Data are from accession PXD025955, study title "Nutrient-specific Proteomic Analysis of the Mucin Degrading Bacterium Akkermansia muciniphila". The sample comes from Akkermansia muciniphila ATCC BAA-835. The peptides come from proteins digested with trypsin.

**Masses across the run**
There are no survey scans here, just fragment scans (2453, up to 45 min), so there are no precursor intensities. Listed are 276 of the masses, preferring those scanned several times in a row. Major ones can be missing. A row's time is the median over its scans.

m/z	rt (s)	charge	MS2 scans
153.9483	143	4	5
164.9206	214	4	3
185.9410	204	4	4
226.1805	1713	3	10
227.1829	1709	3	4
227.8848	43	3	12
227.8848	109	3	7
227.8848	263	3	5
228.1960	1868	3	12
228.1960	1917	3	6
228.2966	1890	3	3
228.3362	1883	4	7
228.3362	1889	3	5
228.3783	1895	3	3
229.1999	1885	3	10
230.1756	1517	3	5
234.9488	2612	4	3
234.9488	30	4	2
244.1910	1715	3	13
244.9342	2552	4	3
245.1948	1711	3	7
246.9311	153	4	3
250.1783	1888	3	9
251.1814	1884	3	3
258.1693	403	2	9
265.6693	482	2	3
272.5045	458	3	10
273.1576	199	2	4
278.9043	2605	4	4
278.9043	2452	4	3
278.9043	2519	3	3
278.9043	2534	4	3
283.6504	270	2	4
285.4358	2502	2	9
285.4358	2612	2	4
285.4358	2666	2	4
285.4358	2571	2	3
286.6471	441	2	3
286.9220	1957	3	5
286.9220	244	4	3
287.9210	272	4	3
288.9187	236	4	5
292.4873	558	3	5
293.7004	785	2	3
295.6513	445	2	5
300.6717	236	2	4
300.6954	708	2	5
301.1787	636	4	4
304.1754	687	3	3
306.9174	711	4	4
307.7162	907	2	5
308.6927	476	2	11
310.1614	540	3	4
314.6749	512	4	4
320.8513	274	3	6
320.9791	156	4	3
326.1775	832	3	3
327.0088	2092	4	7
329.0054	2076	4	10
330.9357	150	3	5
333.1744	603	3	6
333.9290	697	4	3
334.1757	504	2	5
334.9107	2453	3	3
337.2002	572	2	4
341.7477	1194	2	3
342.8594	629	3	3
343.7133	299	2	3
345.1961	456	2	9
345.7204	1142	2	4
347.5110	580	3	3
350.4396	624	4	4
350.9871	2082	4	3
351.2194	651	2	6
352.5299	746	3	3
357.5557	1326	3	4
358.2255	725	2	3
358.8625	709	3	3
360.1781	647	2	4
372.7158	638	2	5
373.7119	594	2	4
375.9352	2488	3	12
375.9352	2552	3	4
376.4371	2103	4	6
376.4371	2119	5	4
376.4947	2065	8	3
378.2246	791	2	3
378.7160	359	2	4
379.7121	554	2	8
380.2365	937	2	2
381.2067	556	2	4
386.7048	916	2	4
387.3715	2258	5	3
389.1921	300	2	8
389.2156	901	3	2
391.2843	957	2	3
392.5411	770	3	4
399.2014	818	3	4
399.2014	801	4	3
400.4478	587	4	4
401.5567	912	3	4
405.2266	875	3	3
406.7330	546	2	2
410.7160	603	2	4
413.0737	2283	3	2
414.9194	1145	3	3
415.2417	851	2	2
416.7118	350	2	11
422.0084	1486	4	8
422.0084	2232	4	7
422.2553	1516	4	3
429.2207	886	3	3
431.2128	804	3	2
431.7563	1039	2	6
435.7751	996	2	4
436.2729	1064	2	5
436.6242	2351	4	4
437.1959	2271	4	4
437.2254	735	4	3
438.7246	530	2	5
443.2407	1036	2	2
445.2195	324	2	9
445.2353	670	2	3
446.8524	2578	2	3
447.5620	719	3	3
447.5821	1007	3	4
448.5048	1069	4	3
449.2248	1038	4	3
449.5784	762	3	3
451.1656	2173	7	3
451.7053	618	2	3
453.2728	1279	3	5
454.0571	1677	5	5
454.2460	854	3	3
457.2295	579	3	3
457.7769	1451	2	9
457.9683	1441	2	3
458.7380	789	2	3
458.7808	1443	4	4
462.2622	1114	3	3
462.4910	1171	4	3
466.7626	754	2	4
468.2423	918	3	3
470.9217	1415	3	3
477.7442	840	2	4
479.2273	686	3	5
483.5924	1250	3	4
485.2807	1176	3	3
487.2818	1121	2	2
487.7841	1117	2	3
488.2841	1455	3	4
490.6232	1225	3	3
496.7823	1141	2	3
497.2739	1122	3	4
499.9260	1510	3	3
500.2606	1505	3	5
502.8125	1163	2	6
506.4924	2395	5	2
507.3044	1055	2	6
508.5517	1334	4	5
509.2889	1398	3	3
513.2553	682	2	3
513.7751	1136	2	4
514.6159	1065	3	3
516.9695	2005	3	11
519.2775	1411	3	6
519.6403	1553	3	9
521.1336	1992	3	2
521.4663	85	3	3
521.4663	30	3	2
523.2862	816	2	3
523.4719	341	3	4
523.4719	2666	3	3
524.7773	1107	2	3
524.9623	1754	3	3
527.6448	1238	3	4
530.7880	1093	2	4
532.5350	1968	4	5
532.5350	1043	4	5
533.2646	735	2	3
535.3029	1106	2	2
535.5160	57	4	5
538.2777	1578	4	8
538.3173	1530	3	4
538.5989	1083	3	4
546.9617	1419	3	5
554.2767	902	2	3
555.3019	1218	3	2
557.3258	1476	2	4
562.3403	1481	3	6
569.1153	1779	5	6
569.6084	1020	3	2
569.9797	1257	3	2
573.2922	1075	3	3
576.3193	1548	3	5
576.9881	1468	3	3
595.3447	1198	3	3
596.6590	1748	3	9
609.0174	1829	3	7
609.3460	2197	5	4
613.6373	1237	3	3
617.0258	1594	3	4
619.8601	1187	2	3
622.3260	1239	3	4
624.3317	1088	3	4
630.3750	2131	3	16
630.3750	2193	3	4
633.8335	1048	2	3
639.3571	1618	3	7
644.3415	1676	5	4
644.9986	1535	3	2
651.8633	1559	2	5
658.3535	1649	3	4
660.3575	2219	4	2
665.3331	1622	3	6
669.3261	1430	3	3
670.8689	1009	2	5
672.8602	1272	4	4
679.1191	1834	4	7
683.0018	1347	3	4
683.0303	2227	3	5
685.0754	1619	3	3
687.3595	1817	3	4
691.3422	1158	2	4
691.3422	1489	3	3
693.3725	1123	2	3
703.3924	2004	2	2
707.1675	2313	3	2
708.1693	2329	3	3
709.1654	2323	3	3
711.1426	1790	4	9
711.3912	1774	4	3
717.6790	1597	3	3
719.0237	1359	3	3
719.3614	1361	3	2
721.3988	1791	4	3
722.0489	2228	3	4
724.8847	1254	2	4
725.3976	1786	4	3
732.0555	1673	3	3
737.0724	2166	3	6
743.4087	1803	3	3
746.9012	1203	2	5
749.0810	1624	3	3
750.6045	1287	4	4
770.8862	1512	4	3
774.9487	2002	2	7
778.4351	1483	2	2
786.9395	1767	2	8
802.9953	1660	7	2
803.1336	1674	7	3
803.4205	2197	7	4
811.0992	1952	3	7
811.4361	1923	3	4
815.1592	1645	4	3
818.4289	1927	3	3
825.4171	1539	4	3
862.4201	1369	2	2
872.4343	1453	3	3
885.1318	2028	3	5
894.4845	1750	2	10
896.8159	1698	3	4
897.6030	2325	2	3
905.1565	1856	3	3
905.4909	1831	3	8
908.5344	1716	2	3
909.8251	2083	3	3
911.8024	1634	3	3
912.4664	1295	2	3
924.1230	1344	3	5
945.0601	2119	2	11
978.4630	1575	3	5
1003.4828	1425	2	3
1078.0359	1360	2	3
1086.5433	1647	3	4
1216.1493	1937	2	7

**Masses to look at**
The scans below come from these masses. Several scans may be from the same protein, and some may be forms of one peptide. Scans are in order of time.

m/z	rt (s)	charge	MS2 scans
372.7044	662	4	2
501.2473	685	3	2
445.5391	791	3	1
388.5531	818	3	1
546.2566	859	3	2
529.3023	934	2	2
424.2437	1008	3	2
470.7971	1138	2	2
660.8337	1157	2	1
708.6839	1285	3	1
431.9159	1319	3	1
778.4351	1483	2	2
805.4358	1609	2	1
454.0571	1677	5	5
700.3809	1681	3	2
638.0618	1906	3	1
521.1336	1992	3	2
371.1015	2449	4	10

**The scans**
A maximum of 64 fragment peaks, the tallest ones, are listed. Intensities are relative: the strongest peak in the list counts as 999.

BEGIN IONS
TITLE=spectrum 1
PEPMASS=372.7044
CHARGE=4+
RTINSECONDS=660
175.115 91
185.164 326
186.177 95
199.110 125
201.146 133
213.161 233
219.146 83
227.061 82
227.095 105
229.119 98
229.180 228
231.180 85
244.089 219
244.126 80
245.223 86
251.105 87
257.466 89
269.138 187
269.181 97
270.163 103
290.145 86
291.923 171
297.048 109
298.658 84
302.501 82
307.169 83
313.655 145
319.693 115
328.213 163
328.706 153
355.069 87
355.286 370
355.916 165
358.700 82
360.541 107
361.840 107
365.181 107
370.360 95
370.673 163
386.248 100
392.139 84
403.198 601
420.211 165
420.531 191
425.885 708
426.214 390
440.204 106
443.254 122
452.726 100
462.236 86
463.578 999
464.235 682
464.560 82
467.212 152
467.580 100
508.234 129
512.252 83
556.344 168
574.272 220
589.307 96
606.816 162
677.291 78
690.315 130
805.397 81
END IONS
Likeliest peptide: VLKDQVPEEM[Oxidation]RK (probable, 90%)
Fragment annotation: {"185.164": "a2", "213.161": "b2", "269.138": "y6(3+)", "290.145": "y4(2+)", "403.198": "y6(2+)", "425.885": "y10(3+)", "452.726": "y7(2+)", "463.578": "y11(3+)", "574.272": "y9(2+)", "690.315": "y5-H2O", "805.397": "y6"}

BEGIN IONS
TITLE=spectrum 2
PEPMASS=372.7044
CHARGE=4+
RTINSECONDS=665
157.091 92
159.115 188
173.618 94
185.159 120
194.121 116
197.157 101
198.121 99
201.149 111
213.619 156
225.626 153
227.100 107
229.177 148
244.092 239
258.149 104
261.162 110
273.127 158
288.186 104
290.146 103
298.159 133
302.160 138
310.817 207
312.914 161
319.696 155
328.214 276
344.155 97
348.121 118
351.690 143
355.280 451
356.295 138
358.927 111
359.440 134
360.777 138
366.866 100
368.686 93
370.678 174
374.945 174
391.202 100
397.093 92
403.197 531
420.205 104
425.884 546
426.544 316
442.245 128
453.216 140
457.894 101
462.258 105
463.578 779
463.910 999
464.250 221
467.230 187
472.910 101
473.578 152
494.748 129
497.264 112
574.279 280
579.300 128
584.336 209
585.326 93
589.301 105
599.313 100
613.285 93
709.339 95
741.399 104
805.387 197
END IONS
The same precursor as scan 1 and at about the same time. Shared peaks include scan 1's y4(2+), y6, y6(2+), y9(2+), y10(3+) and y11(3+).
Likeliest peptide: VLKDQVPEEM[Oxidation]RK (probable, 95%)
Fragment annotation: {"225.626": "y3(2+)", "258.149": "y4-CH4SO(2+)", "290.146": "y4(2+)", "302.160": "y7(3+)", "403.197": "y6(2+)", "425.884": "y10(3+)", "463.578": "y11(3+)", "463.910": "y11(3+) M+1", "574.279": "y9(2+)", "579.300": "y4", "584.336": "b5", "805.387": "y6"}

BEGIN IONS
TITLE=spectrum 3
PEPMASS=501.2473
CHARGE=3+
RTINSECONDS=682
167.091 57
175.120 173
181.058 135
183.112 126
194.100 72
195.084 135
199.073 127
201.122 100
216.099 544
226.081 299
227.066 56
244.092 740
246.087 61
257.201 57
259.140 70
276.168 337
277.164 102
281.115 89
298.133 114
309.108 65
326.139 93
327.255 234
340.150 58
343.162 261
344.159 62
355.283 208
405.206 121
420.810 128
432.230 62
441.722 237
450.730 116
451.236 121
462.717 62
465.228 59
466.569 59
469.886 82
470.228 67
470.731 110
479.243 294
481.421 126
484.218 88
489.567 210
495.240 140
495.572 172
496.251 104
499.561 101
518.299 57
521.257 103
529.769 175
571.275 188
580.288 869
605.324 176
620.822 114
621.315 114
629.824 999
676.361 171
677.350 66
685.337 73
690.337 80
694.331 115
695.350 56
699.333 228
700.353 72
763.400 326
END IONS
Likeliest peptide: NEVTTGHSASIETR (confident, 99%)
Fragment annotation: {"175.120": "y1", "183.112": "int VT-H2O", "194.100": "y3-H2O(2+)", "201.122": "int VT", "216.099": "a2", "226.081": "b2-H2O", "227.066": "b2-NH3", "244.092": "b2", "259.140": "y2-NH3", "276.168": "y2", "326.139": "b3-NH3", "343.162": "b3", "405.206": "y3", "441.722": "y8-H2O(2+)", "450.730": "y8(2+)", "470.228": "y9-H2O(2+)", "470.731": "y9-NH3(2+)", "479.243": "y9(2+)", "484.218": "b10-NH3(2+)", "495.240": "prec-H2O(3+)", "495.572": "prec-NH3(3+)", "518.299": "y4", "521.257": "y10-NH3(2+)", "529.769": "y10(2+)", "571.275": "y11-H2O(2+)", "580.288": "y11(2+)", "605.324": "y5", "620.822": "y12-H2O(2+)", "621.315": "y12-NH3(2+)", "629.824": "y12(2+)", "676.361": "y6", "685.337": "y13-H2O(2+)", "694.331": "y13(2+)", "763.400": "y7"}

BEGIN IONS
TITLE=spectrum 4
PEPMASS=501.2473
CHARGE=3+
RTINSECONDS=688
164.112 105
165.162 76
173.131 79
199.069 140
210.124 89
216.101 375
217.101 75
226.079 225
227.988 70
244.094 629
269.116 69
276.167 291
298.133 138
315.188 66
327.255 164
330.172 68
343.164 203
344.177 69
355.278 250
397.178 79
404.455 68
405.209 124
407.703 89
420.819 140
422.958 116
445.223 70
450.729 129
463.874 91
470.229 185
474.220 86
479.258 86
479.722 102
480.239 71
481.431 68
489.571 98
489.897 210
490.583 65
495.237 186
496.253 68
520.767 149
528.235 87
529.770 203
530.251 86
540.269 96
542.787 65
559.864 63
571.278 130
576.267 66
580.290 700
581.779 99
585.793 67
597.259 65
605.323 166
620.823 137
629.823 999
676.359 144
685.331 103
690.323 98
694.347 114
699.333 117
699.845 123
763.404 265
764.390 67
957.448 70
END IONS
The same precursor as scan 3 and at about the same time. The peaks in common include scan 3's y5, y6, y7, y8(2+), y10(2+), y11(2+), y12(2+) and y13(2+).
Likeliest peptide: NEVTTGHSASIETR (confident, 99%)
Fragment annotation: {"216.101": "a2", "226.079": "b2-H2O", "244.094": "b2", "276.167": "y2", "330.172": "y6-NH3(2+)", "343.164": "b3", "405.209": "y3", "450.729": "y8(2+)", "470.229": "y9-H2O(2+)", "495.237": "prec-H2O(3+)", "520.767": "y10-H2O(2+)", "528.235": "b5-NH3", "529.770": "y10(2+)", "540.269": "b11-H2O(2+)", "571.278": "y11-H2O(2+)", "580.290": "y11(2+)", "605.323": "y5", "620.823": "y12-H2O(2+)", "629.823": "y12(2+)", "676.359": "y6", "685.331": "y13-H2O(2+)", "694.347": "y13(2+)", "763.404": "y7"}

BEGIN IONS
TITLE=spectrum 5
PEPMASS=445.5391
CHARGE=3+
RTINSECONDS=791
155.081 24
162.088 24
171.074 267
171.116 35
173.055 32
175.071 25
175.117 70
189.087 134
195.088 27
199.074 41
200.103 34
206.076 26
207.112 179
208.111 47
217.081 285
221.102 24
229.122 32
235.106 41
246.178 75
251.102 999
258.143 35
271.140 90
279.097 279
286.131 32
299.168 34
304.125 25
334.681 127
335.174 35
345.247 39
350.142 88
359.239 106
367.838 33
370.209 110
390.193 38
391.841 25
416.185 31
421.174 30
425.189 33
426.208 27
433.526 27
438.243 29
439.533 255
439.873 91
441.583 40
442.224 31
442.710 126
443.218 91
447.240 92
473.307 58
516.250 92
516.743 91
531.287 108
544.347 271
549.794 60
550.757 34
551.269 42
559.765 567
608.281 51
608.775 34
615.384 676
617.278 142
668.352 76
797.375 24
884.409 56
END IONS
Likeliest peptide: TDSFSEHGDLAR (confident, 99%)
Fragment annotation: {"175.117": "y1", "189.087": "a2", "199.074": "b2-H2O", "217.081": "b2", "229.122": "y4-NH3(2+)", "334.681": "y6(2+)", "359.239": "y3", "390.193": "y7-H2O(2+)", "439.533": "prec-H2O(3+)", "442.710": "y8(2+)", "516.250": "y9(2+)", "531.287": "y5", "550.757": "y10-H2O(2+)", "559.765": "y10(2+)", "608.281": "y11-H2O(2+)", "608.775": "y11-NH3(2+)", "617.278": "y11(2+)", "668.352": "y6", "797.375": "y7", "884.409": "y8"}

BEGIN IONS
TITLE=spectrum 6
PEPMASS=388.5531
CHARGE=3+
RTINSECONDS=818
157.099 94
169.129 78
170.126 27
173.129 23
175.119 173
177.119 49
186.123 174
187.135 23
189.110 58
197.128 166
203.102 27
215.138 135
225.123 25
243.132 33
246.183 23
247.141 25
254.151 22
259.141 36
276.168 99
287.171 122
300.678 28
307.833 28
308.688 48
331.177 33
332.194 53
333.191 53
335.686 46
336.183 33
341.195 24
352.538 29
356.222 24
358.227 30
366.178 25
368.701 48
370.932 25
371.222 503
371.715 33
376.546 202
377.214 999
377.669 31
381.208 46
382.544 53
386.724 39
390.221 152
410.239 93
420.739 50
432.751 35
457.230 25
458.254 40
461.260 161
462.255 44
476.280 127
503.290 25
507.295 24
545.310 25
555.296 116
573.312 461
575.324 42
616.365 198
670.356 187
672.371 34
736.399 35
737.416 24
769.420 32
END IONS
Likeliest peptide: ELGKYPVTTR (confident, 99%)
Fragment annotation: {"175.119": "y1", "186.123": "int GK", "189.110": "y3(2+)", "197.128": "int PV", "203.102": "int TT", "215.138": "a2", "225.123": "b2-H2O", "243.132": "b2", "259.141": "y2-NH3", "276.168": "y2", "287.171": "y5(2+)", "335.686": "b6-H2O(2+)", "368.701": "y6(2+)", "377.214": "y3", "382.544": "prec-H2O(3+)", "410.239": "b4-H2O", "432.751": "y7(2+)", "461.260": "y8(2+)", "476.280": "y4", "670.356": "b6-H2O", "736.399": "y6", "769.420": "b7-H2O"}

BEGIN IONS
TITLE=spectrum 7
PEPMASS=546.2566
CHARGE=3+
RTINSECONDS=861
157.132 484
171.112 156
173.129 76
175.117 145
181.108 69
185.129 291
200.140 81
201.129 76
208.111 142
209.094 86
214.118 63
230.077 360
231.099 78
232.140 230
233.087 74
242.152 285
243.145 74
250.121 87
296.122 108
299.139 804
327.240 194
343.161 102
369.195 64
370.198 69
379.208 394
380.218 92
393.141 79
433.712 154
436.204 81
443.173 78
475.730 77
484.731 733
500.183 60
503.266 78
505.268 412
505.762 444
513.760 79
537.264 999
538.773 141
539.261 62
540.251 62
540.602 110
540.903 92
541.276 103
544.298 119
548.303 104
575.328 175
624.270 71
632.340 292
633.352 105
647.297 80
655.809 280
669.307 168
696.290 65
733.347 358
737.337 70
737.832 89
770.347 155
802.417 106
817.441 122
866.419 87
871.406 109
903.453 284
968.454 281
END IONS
Likeliest peptide: YYDNLPTTGNEHGR (probable, 90%)
Fragment annotation: {"175.117": "y1", "232.140": "y2", "299.139": "a2", "343.161": "int DNL", "369.195": "y3", "393.141": "int YDN", "436.204": "y8(2+)", "475.730": "y9-H2O(2+)", "484.731": "y9(2+)", "540.251": "prec-H2O(3+)", "541.276": "y10(2+)", "647.297": "y12-NH3(2+)", "655.809": "y12(2+)", "669.307": "y6", "737.337": "y13(2+)", "770.347": "y7", "871.406": "y8", "968.454": "b8"}

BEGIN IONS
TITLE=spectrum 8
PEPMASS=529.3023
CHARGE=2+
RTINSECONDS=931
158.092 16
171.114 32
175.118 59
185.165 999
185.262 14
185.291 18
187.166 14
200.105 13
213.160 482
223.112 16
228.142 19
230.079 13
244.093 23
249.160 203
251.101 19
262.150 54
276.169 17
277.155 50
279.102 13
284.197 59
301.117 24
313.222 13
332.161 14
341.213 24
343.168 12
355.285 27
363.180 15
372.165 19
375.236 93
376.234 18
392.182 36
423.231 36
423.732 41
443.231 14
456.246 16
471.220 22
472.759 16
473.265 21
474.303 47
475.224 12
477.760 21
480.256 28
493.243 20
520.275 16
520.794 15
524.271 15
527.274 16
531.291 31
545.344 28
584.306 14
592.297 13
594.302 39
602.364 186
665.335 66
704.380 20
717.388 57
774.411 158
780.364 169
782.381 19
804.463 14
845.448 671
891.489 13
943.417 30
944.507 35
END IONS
Likeliest peptide: LVAGDGAVLSR (confident, 99%)
Fragment annotation: {"158.092": "y1-NH3", "171.114": "int VA", "175.118": "y1", "185.165": "a2", "213.160": "b2", "230.079": "int GDG", "244.093": "int AGD", "262.150": "y2", "284.197": "b3", "301.117": "int AGDG", "313.222": "a4", "341.213": "b4", "375.236": "y3", "423.231": "y9(2+)", "456.246": "b5", "472.759": "y10(2+)", "474.303": "y4", "520.794": "prec-NH3(2+)", "545.344": "y5", "584.306": "b7", "602.364": "y6", "717.388": "y7", "774.411": "y8", "845.448": "y9", "944.507": "y10"}

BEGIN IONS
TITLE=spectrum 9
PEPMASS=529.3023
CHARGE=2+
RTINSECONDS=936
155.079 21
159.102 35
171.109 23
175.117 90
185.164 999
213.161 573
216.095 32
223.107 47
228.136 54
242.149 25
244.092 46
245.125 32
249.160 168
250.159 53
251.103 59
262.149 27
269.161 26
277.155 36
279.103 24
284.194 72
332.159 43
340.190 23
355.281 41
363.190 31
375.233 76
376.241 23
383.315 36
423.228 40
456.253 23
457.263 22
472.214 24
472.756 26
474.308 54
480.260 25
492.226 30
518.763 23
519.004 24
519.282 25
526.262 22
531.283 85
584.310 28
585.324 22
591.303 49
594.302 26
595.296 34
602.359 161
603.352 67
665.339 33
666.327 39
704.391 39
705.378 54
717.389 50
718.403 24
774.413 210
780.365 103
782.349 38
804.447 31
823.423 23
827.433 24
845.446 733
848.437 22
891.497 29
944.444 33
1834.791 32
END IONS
The same precursor as scan 8 and at about the same time. The peaks in common include that scan's y3, y4, y6, y7, y8, y9, y9(2+) and y10(2+).
Likeliest peptide: LVAGDGAVLSR (confident, 99%)
Fragment annotation: {"175.117": "y1", "185.164": "a2", "213.161": "b2", "228.136": "int VAG", "244.092": "int AGD", "245.125": "y2-NH3", "262.149": "y2", "284.194": "b3", "375.233": "y3", "423.228": "y9(2+)", "456.253": "b5", "472.756": "y10(2+)", "474.308": "y4", "584.310": "b7", "585.324": "y6-NH3", "602.359": "y6", "717.389": "y7", "774.413": "y8", "827.433": "y9-H2O", "845.446": "y9"}

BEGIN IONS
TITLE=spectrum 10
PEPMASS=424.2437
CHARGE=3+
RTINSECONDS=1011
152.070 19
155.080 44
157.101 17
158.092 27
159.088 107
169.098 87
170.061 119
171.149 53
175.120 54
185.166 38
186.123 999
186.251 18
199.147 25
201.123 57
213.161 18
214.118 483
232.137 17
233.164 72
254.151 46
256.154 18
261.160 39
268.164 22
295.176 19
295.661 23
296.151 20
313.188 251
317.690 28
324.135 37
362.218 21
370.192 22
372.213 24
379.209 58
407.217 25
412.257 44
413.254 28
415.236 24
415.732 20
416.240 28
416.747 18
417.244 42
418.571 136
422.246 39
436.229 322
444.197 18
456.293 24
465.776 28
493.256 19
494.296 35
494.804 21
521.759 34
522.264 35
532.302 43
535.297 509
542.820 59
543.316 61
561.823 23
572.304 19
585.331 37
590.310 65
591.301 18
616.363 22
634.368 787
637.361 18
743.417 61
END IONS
Likeliest peptide: WPGVIKPGTTSK (probable, 90%)
Fragment annotation: {"159.088": "imm. W", "295.661": "y6(2+)", "418.571": "prec-NH3(3+)", "436.229": "y4", "465.776": "y9(2+)", "493.256": "y5", "494.296": "y10(2+)", "535.297": "b5-H2O", "542.820": "y11(2+)", "572.304": "y6-H2O", "590.310": "y6"}

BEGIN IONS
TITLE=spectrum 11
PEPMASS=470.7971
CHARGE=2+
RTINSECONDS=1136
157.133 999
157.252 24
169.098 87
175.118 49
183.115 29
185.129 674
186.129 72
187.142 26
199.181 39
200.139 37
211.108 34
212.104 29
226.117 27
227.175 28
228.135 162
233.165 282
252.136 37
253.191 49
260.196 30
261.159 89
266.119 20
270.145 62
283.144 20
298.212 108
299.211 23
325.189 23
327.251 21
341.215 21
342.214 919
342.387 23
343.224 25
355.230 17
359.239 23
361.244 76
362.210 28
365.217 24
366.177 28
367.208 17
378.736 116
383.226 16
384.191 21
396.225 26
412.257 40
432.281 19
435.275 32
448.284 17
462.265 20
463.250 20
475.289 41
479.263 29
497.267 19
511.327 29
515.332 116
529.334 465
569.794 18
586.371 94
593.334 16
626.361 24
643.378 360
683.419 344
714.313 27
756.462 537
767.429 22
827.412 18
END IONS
Likeliest peptide: ALLNPATLK (confident, 99%)
Fragment annotation: {"157.133": "a2", "169.098": "int PA", "185.129": "b2", "199.181": "int LL-CO", "200.139": "int LN-CO", "212.104": "int NP", "227.175": "int LL", "228.135": "int LN", "252.136": "int PAT-H2O", "260.196": "y2", "270.145": "int PAT", "298.212": "b3", "325.189": "int LNP", "361.244": "y3", "378.736": "y7(2+)", "383.226": "int PATL", "396.225": "int LNPA", "412.257": "b4", "432.281": "y4", "435.275": "y8(2+)", "511.327": "y5-H2O", "529.334": "y5", "643.378": "y6", "756.462": "y7"}

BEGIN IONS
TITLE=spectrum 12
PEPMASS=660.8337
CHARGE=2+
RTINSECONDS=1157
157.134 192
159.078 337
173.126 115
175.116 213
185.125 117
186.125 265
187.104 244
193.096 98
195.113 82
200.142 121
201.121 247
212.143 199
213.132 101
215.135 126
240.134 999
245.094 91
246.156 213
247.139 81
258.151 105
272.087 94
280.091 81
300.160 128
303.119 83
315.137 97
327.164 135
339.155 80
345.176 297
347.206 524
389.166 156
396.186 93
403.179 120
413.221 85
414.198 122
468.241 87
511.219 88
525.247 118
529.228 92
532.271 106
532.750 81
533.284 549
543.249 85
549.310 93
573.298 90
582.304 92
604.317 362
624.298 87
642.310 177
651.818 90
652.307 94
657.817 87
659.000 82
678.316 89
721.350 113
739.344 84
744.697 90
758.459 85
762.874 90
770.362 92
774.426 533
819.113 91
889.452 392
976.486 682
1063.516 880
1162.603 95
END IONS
Likeliest peptide: GTVSSDLGAWTAR (confident, 99%)
Fragment annotation: {"159.078": "b2", "175.116": "y1", "240.134": "b3-H2O", "246.156": "y2", "327.164": "b4-H2O", "345.176": "b4", "347.206": "y3", "389.166": "int VSSD", "403.179": "int SSDL", "414.198": "b5-H2O", "529.228": "b6-H2O", "533.284": "y4", "604.317": "y5", "642.310": "b7-H2O", "651.818": "prec-H2O(2+)", "770.362": "b9-H2O", "774.426": "y7", "889.452": "y8", "976.486": "y9", "1063.516": "y10"}

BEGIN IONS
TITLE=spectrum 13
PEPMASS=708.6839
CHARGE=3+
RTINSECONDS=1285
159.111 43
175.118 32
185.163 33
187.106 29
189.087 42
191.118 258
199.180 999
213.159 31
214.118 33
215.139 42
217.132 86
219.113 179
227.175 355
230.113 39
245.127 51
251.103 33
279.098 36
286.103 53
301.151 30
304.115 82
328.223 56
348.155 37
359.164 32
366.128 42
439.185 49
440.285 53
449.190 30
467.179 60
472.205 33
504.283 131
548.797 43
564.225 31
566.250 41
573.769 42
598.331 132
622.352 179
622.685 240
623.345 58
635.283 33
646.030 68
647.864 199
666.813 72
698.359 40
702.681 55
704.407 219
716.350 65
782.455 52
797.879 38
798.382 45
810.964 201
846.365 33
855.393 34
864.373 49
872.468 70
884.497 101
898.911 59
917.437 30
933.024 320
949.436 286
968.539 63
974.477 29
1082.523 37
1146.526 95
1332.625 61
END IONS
Likeliest peptide: LITSDYVSVGDFEGHPM[Oxidation]LK (confident, 99%)
Fragment annotation: {"199.180": "a2", "227.175": "b2", "286.103": "int TSD-H2O", "304.115": "int TSD", "328.223": "b3", "366.128": "int SDY", "440.285": "y4-CH4SO", "467.179": "int TSDY", "504.283": "y4", "573.769": "y10(2+)", "666.813": "y12(2+)", "698.359": "y6", "702.681": "prec-H2O(3+)", "716.350": "y13(2+)", "797.879": "y14(2+)", "798.382": "y14(2+) M+1", "855.393": "y15(2+)", "898.911": "y16(2+)", "917.437": "y17-CH4SO(2+)", "949.436": "y17(2+)", "974.477": "y8", "1082.523": "y10-CH4SO", "1146.526": "y10", "1332.625": "y12"}

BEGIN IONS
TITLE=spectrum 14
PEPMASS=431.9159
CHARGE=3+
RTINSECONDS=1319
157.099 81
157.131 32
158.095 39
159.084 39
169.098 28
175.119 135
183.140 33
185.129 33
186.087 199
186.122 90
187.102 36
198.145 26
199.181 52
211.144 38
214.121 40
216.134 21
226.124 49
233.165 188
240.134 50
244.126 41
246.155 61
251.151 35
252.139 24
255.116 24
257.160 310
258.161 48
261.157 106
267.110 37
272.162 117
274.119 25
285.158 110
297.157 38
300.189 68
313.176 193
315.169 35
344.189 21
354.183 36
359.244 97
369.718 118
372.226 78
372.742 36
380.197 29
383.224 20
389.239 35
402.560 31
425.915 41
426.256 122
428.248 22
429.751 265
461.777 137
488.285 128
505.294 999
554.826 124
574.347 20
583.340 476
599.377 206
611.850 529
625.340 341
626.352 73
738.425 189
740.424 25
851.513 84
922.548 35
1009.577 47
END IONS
Likeliest peptide: AGGVSAIIHEIAR (confident, 99%)
Fragment annotation: {"157.099": "int GV", "158.095": "a3", "175.119": "y1", "185.129": "int AI", "186.087": "b3", "246.155": "y2", "251.151": "int IH", "257.160": "a4", "267.110": "int HE", "272.162": "int SAI", "285.158": "b4", "313.176": "y5(2+)", "315.169": "int GVSA", "354.183": "b5-H2O", "359.244": "y3", "369.718": "y6(2+)", "425.915": "prec-H2O(3+)", "426.256": "y7(2+)", "461.777": "y8(2+)", "488.285": "y4", "505.294": "y9(2+)", "554.826": "y10(2+)", "583.340": "y11(2+)", "611.850": "y12(2+)", "625.340": "y5", "738.425": "y6", "851.513": "y7", "922.548": "y8", "1009.577": "y9"}

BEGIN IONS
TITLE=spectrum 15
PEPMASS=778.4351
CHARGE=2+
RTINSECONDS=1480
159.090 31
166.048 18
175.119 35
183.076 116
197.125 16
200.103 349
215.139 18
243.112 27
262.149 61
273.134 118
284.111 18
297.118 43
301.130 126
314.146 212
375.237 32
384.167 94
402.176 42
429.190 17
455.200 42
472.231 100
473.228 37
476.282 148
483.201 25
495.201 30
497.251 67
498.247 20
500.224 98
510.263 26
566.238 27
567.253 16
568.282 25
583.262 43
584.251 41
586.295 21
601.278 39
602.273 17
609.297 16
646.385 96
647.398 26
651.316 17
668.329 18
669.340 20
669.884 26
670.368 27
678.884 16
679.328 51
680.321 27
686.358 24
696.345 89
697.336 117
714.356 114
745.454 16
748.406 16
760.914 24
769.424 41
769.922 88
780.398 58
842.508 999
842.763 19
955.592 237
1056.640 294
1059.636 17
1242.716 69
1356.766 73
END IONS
Likeliest peptide: AQNWTLPVGITLSR (confident, 99%)
Fragment annotation: {"159.090": "imm. W", "175.119": "y1", "183.076": "b2-NH3", "200.103": "b2", "215.139": "int TL", "262.149": "y2", "273.134": "int NW-CO", "297.118": "b3-NH3", "301.130": "int NW", "314.146": "b3", "375.237": "y3", "384.167": "int NWT-H2O", "402.176": "int NWT", "429.190": "int QNW", "472.231": "a4", "476.282": "y4", "483.201": "b4-NH3", "500.224": "b4", "583.262": "b5-H2O", "584.251": "b5-NH3", "601.278": "b5", "646.385": "y6", "669.884": "y12-H2O(2+)", "670.368": "y12-NH3(2+)", "678.884": "y12(2+)", "686.358": "a6", "696.345": "b6-H2O", "697.336": "b6-NH3", "714.356": "b6", "745.454": "y7", "769.424": "prec-H2O(2+)", "769.922": "prec-NH3(2+)", "842.508": "y8", "955.592": "y9", "1056.640": "y10", "1242.716": "y11", "1356.766": "y12"}

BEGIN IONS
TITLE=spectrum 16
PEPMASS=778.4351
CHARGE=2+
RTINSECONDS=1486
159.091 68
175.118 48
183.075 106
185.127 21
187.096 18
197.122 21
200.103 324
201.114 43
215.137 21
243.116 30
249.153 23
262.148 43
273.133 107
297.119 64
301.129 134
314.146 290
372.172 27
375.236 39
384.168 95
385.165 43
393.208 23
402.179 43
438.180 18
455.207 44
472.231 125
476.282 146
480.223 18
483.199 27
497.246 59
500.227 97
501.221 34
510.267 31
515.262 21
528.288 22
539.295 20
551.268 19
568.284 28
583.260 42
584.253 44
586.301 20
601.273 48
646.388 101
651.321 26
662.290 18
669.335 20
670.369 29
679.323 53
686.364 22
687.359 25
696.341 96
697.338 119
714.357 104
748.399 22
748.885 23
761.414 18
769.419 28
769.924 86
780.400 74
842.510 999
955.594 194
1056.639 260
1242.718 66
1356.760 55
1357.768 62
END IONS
The same precursor as scan 15 and at about the same time. Shared peaks include that scan's y3, y4, y6, y8, y9, y10, y11 and y12.
Likeliest peptide: AQNWTLPVGITLSR (confident, 99%)
Fragment annotation: {"159.091": "imm. W", "175.118": "y1", "183.075": "b2-NH3", "200.103": "b2", "215.137": "int TL", "262.148": "y2", "273.133": "int NW-CO", "297.119": "b3-NH3", "301.129": "int NW", "314.146": "b3", "375.236": "y3", "384.168": "int NWT-H2O", "402.179": "int NWT", "472.231": "a4", "476.282": "y4", "483.199": "b4-NH3", "500.227": "b4", "515.262": "int NWTL", "583.260": "b5-H2O", "601.273": "b5", "646.388": "y6", "670.369": "y12-NH3(2+)", "686.364": "a6", "696.341": "b6-H2O", "714.357": "b6", "769.924": "prec-NH3(2+)", "842.510": "y8", "955.594": "y9", "1056.639": "y10", "1242.718": "y11", "1356.760": "y12", "1357.768": "y12 M+1"}

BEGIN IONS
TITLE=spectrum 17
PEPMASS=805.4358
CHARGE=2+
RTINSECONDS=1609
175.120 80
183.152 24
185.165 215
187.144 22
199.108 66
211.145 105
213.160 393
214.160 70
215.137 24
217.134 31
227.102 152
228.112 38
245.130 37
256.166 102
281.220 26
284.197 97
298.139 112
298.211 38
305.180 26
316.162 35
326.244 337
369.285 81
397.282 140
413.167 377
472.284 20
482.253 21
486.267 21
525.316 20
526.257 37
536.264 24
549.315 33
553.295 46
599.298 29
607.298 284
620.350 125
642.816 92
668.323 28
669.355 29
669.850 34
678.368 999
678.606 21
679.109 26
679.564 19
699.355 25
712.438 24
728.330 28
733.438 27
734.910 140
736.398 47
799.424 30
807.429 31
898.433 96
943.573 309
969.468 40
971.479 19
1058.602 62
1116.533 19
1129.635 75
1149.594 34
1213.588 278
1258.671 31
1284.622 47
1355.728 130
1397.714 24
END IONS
Likeliest peptide: LVIAPFAGLEFM[Oxidation]TGK (confident, 99%)
Fragment annotation: {"185.165": "a2", "213.160": "b2", "284.197": "int VIA", "305.180": "y3", "316.162": "int APF", "326.244": "b3", "369.285": "a4", "397.282": "b4", "486.267": "int PFAGL", "607.298": "y11(2+)", "642.816": "y12(2+)", "699.355": "y13(2+)", "712.438": "b7", "728.330": "y6", "898.433": "y8", "969.468": "y9", "1116.533": "y10", "1149.594": "y11-CH4SO", "1213.588": "y11", "1284.622": "y12", "1397.714": "y13"}

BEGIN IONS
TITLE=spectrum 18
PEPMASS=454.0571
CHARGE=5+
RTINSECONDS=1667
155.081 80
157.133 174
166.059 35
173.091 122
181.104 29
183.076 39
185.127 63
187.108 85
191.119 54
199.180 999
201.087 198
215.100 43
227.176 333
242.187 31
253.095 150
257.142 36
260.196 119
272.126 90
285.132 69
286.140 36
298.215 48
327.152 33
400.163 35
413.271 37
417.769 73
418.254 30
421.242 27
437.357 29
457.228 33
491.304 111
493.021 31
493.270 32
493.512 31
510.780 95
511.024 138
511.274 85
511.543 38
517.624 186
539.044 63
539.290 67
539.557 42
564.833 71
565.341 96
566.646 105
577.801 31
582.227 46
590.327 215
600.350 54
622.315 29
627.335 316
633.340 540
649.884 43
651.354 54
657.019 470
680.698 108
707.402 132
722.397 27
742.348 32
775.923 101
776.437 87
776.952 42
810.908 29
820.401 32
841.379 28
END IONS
Likeliest peptide: LLAAEAFHDVAFFLRPAHLK (confident, 99%)
Fragment annotation: {"157.133": "int LA-CO", "173.091": "int AE-CO", "183.076": "int AE-H2O", "185.127": "int LA", "199.180": "a2", "201.087": "int AE", "227.176": "b2", "242.187": "y2-H2O", "253.095": "int HD", "260.196": "y2", "272.126": "int AAE", "285.132": "int FH", "286.140": "int DVA", "298.215": "b3", "400.163": "int FHD", "417.769": "y7(2+)", "491.304": "y8(2+)", "517.624": "y13(3+)", "564.833": "y9(2+)", "565.341": "y5", "566.646": "y14(3+)", "590.327": "y15(3+)", "600.350": "y10(2+)", "633.340": "y16(3+)", "649.884": "y11(2+)", "657.019": "y17(3+)", "680.698": "y18(3+)", "707.402": "y12(2+)", "775.923": "y13(2+)"}

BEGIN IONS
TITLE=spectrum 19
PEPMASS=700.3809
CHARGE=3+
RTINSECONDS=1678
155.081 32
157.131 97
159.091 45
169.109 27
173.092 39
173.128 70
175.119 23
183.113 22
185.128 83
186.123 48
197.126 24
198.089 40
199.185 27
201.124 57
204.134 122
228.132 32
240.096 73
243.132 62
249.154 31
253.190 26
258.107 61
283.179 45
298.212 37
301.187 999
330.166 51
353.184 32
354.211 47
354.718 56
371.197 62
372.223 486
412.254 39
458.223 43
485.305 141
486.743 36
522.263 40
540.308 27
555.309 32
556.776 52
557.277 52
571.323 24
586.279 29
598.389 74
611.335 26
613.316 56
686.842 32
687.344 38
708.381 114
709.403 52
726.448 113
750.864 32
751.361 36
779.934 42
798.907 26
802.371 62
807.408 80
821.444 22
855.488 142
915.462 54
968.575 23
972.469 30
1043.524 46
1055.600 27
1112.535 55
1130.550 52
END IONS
Likeliest peptide: ALLNQM[Oxidation]DLGASLEQLLAPGK via the M+1 peak (confident, 99%)
Fragment annotation: {"155.081": "int PG", "157.131": "a2", "173.128": "int SL-CO", "183.113": "int SL-H2O", "185.128": "b2", "186.123": "y2-H2O", "201.124": "int SL", "204.134": "y2", "228.132": "int LN", "240.096": "int EQ-H2O", "243.132": "int LE", "258.107": "int EQ", "298.212": "b3", "301.187": "y3", "330.166": "int SLE", "354.211": "y4-H2O", "372.223": "y4", "412.254": "b4", "458.223": "int SLEQ", "485.305": "y5", "540.308": "b5", "555.309": "y11-NH3(2+)", "598.389": "y6", "687.344": "b6", "726.448": "y7", "802.371": "b7", "855.488": "y8", "915.462": "b8", "968.575": "y9", "972.469": "b9", "1043.524": "b10", "1055.600": "y10", "1112.535": "b11-H2O", "1130.550": "b11"}

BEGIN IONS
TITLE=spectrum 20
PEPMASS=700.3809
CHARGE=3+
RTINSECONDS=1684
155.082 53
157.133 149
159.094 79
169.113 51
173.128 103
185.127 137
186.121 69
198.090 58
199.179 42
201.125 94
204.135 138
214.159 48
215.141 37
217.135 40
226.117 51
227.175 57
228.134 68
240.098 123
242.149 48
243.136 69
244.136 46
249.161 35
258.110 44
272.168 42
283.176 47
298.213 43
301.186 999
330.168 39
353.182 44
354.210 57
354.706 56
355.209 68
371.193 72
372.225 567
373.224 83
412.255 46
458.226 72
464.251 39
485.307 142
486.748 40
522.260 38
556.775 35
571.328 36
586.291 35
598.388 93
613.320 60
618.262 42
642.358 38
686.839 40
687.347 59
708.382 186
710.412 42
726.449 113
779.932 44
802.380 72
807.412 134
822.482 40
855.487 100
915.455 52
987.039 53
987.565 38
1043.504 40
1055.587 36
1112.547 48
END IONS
Likeliest peptide: ALLNQM[Oxidation]DLGASLEQLLAPGK via the M+1 peak (confident, 99%)
Fragment annotation: {"155.082": "int PG", "157.133": "a2", "173.128": "int SL-CO", "185.127": "b2", "199.179": "int LL-CO", "201.125": "int SL", "204.135": "y2", "226.117": "int APG", "227.175": "int LL", "228.134": "int LN", "240.098": "int EQ-H2O", "242.149": "int QL", "243.136": "int LE", "258.110": "int EQ", "283.176": "y3-H2O", "298.213": "b3", "301.186": "y3", "353.182": "int LEQ-H2O", "354.210": "y4-H2O", "355.209": "y7-NH3(2+)", "371.193": "int LEQ", "372.225": "y4", "412.255": "b4", "458.226": "int SLEQ", "485.307": "y5", "598.388": "y6", "687.347": "b6", "726.449": "y7", "802.380": "b7", "855.487": "y8", "915.455": "b8", "1043.504": "b10", "1112.547": "b11-H2O"}

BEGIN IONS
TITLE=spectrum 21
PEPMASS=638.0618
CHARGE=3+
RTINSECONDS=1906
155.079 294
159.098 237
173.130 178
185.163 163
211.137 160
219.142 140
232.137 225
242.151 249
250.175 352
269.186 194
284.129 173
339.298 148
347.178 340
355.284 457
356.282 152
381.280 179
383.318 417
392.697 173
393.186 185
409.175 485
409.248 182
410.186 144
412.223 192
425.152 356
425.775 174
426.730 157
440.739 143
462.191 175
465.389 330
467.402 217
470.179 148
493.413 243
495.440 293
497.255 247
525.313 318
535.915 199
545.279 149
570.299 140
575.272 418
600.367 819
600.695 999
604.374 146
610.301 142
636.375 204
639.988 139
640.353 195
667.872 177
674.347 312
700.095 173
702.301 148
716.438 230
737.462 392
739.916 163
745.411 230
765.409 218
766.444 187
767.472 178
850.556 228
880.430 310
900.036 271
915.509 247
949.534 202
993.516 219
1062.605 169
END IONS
Likeliest peptide: IPGITPADIALLLVHLQK (unlikely, 30%) / another sequence or form (likely, 70%)
Fragment annotation: {"425.775": "y7(2+)", "525.313": "y4", "737.462": "y6", "765.409": "b8", "766.444": "y14(2+)", "850.556": "y7", "900.036": "y17(2+)", "949.534": "b10", "1062.605": "b11"}

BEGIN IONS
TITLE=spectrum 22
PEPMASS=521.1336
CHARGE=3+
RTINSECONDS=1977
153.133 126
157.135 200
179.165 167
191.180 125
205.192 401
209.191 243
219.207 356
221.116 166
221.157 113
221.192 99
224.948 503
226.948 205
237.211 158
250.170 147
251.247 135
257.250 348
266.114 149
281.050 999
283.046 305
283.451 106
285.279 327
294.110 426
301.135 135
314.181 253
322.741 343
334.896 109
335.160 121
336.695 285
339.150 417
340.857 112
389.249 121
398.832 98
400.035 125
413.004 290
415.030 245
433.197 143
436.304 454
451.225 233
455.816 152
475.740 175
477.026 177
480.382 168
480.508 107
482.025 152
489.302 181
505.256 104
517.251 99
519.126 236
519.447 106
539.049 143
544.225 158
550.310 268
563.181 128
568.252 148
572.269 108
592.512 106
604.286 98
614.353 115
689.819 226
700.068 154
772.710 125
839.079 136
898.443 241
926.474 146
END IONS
Likeliest peptide: not identified

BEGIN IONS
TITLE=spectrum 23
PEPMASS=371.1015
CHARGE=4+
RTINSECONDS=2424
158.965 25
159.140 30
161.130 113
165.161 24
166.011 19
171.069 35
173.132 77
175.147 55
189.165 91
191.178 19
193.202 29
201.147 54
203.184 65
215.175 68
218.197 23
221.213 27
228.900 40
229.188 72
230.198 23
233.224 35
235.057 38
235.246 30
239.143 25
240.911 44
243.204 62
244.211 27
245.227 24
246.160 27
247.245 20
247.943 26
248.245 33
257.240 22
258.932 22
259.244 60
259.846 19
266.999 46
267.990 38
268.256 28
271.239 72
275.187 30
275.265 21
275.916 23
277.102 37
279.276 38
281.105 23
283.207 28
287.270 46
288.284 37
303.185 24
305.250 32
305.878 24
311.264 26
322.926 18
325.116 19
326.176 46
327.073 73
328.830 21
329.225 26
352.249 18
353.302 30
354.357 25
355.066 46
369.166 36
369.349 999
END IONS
Likeliest peptide: unassigned

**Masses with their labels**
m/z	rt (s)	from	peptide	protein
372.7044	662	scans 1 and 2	VLKDQVPEEM[Oxidation]RK	Sulfatase (B2UR15)
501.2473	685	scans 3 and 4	NEVTTGHSASIETR	Outer membrane autotransporter barrel domain protein (B2UR55)
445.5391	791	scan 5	TDSFSEHGDLAR	Outer membrane autotransporter barrel domain protein (B2UR55)
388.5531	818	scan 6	ELGKYPVTTR	Fumarate hydratase class I (B2UPS4)
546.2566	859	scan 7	YYDNLPTTGNEHGR	Fumarate hydratase class I (B2UPS4)
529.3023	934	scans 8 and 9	LVAGDGAVLSR	Outer membrane autotransporter barrel domain protein (B2UR55)
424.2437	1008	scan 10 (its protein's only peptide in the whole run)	WPGVIKPGTTSK	Sulfatase (B2ULS2) (rests on one peptide)
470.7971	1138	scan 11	ALLNPATLK	Fumarate hydratase class I (B2UPS4)
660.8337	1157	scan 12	GTVSSDLGAWTAR	Outer membrane autotransporter barrel domain protein (B2UR55)
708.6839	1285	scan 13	LITSDYVSVGDFEGHPM[Oxidation]LK	Fumarate hydratase class I (B2UPS4)
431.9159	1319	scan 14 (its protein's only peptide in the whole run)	AGGVSAIIHEIAR	ilvD (rests on one peptide)
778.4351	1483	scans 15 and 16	AQNWTLPVGITLSR	Outer membrane autotransporter barrel domain protein (B2UR55)
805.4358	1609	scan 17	LVIAPFAGLEFM[Oxidation]TGK	Outer membrane autotransporter barrel domain protein (B2UR55)
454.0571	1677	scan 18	LLAAEAFHDVAFFLRPAHLK	Fumarate hydratase class I (B2UPS4)
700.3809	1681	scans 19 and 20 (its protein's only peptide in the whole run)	ALLNQM[Oxidation]DLGASLEQLLAPGK via the M+1 peak	Sulfatase (B2ULS2) (rests on one peptide)
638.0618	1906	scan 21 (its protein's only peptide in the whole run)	IPGITPADIALLLVHLQK (only a guess)	mnmG, if the peptide is right (rests on one peptide)
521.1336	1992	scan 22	unknown	-
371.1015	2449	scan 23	unknown	-

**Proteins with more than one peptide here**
- Scans 3, 4, 5, 8, 9, 12, 15, 16 and 17: 6 peptides of Outer membrane autotransporter barrel domain protein (Amuc_1114, B2UR55). These scans cover residues 146-170, 1221-1247, 1254-1267 and 1296-1308 of its 1358 residues.
- Scans 6, 7, 11, 13 and 18: 5 peptides of Fumarate hydratase class I (Amuc_2144, B2UPS4). These scans cover residues 23-41, 49-68, 201-209, 252-265 and 372-381 of its 548 residues.
- Scans 10, 19 and 20: 2 peptides of Sulfatase (Amuc_0121, B2ULS2). These scans cover residues 376-407 of its 526 residues.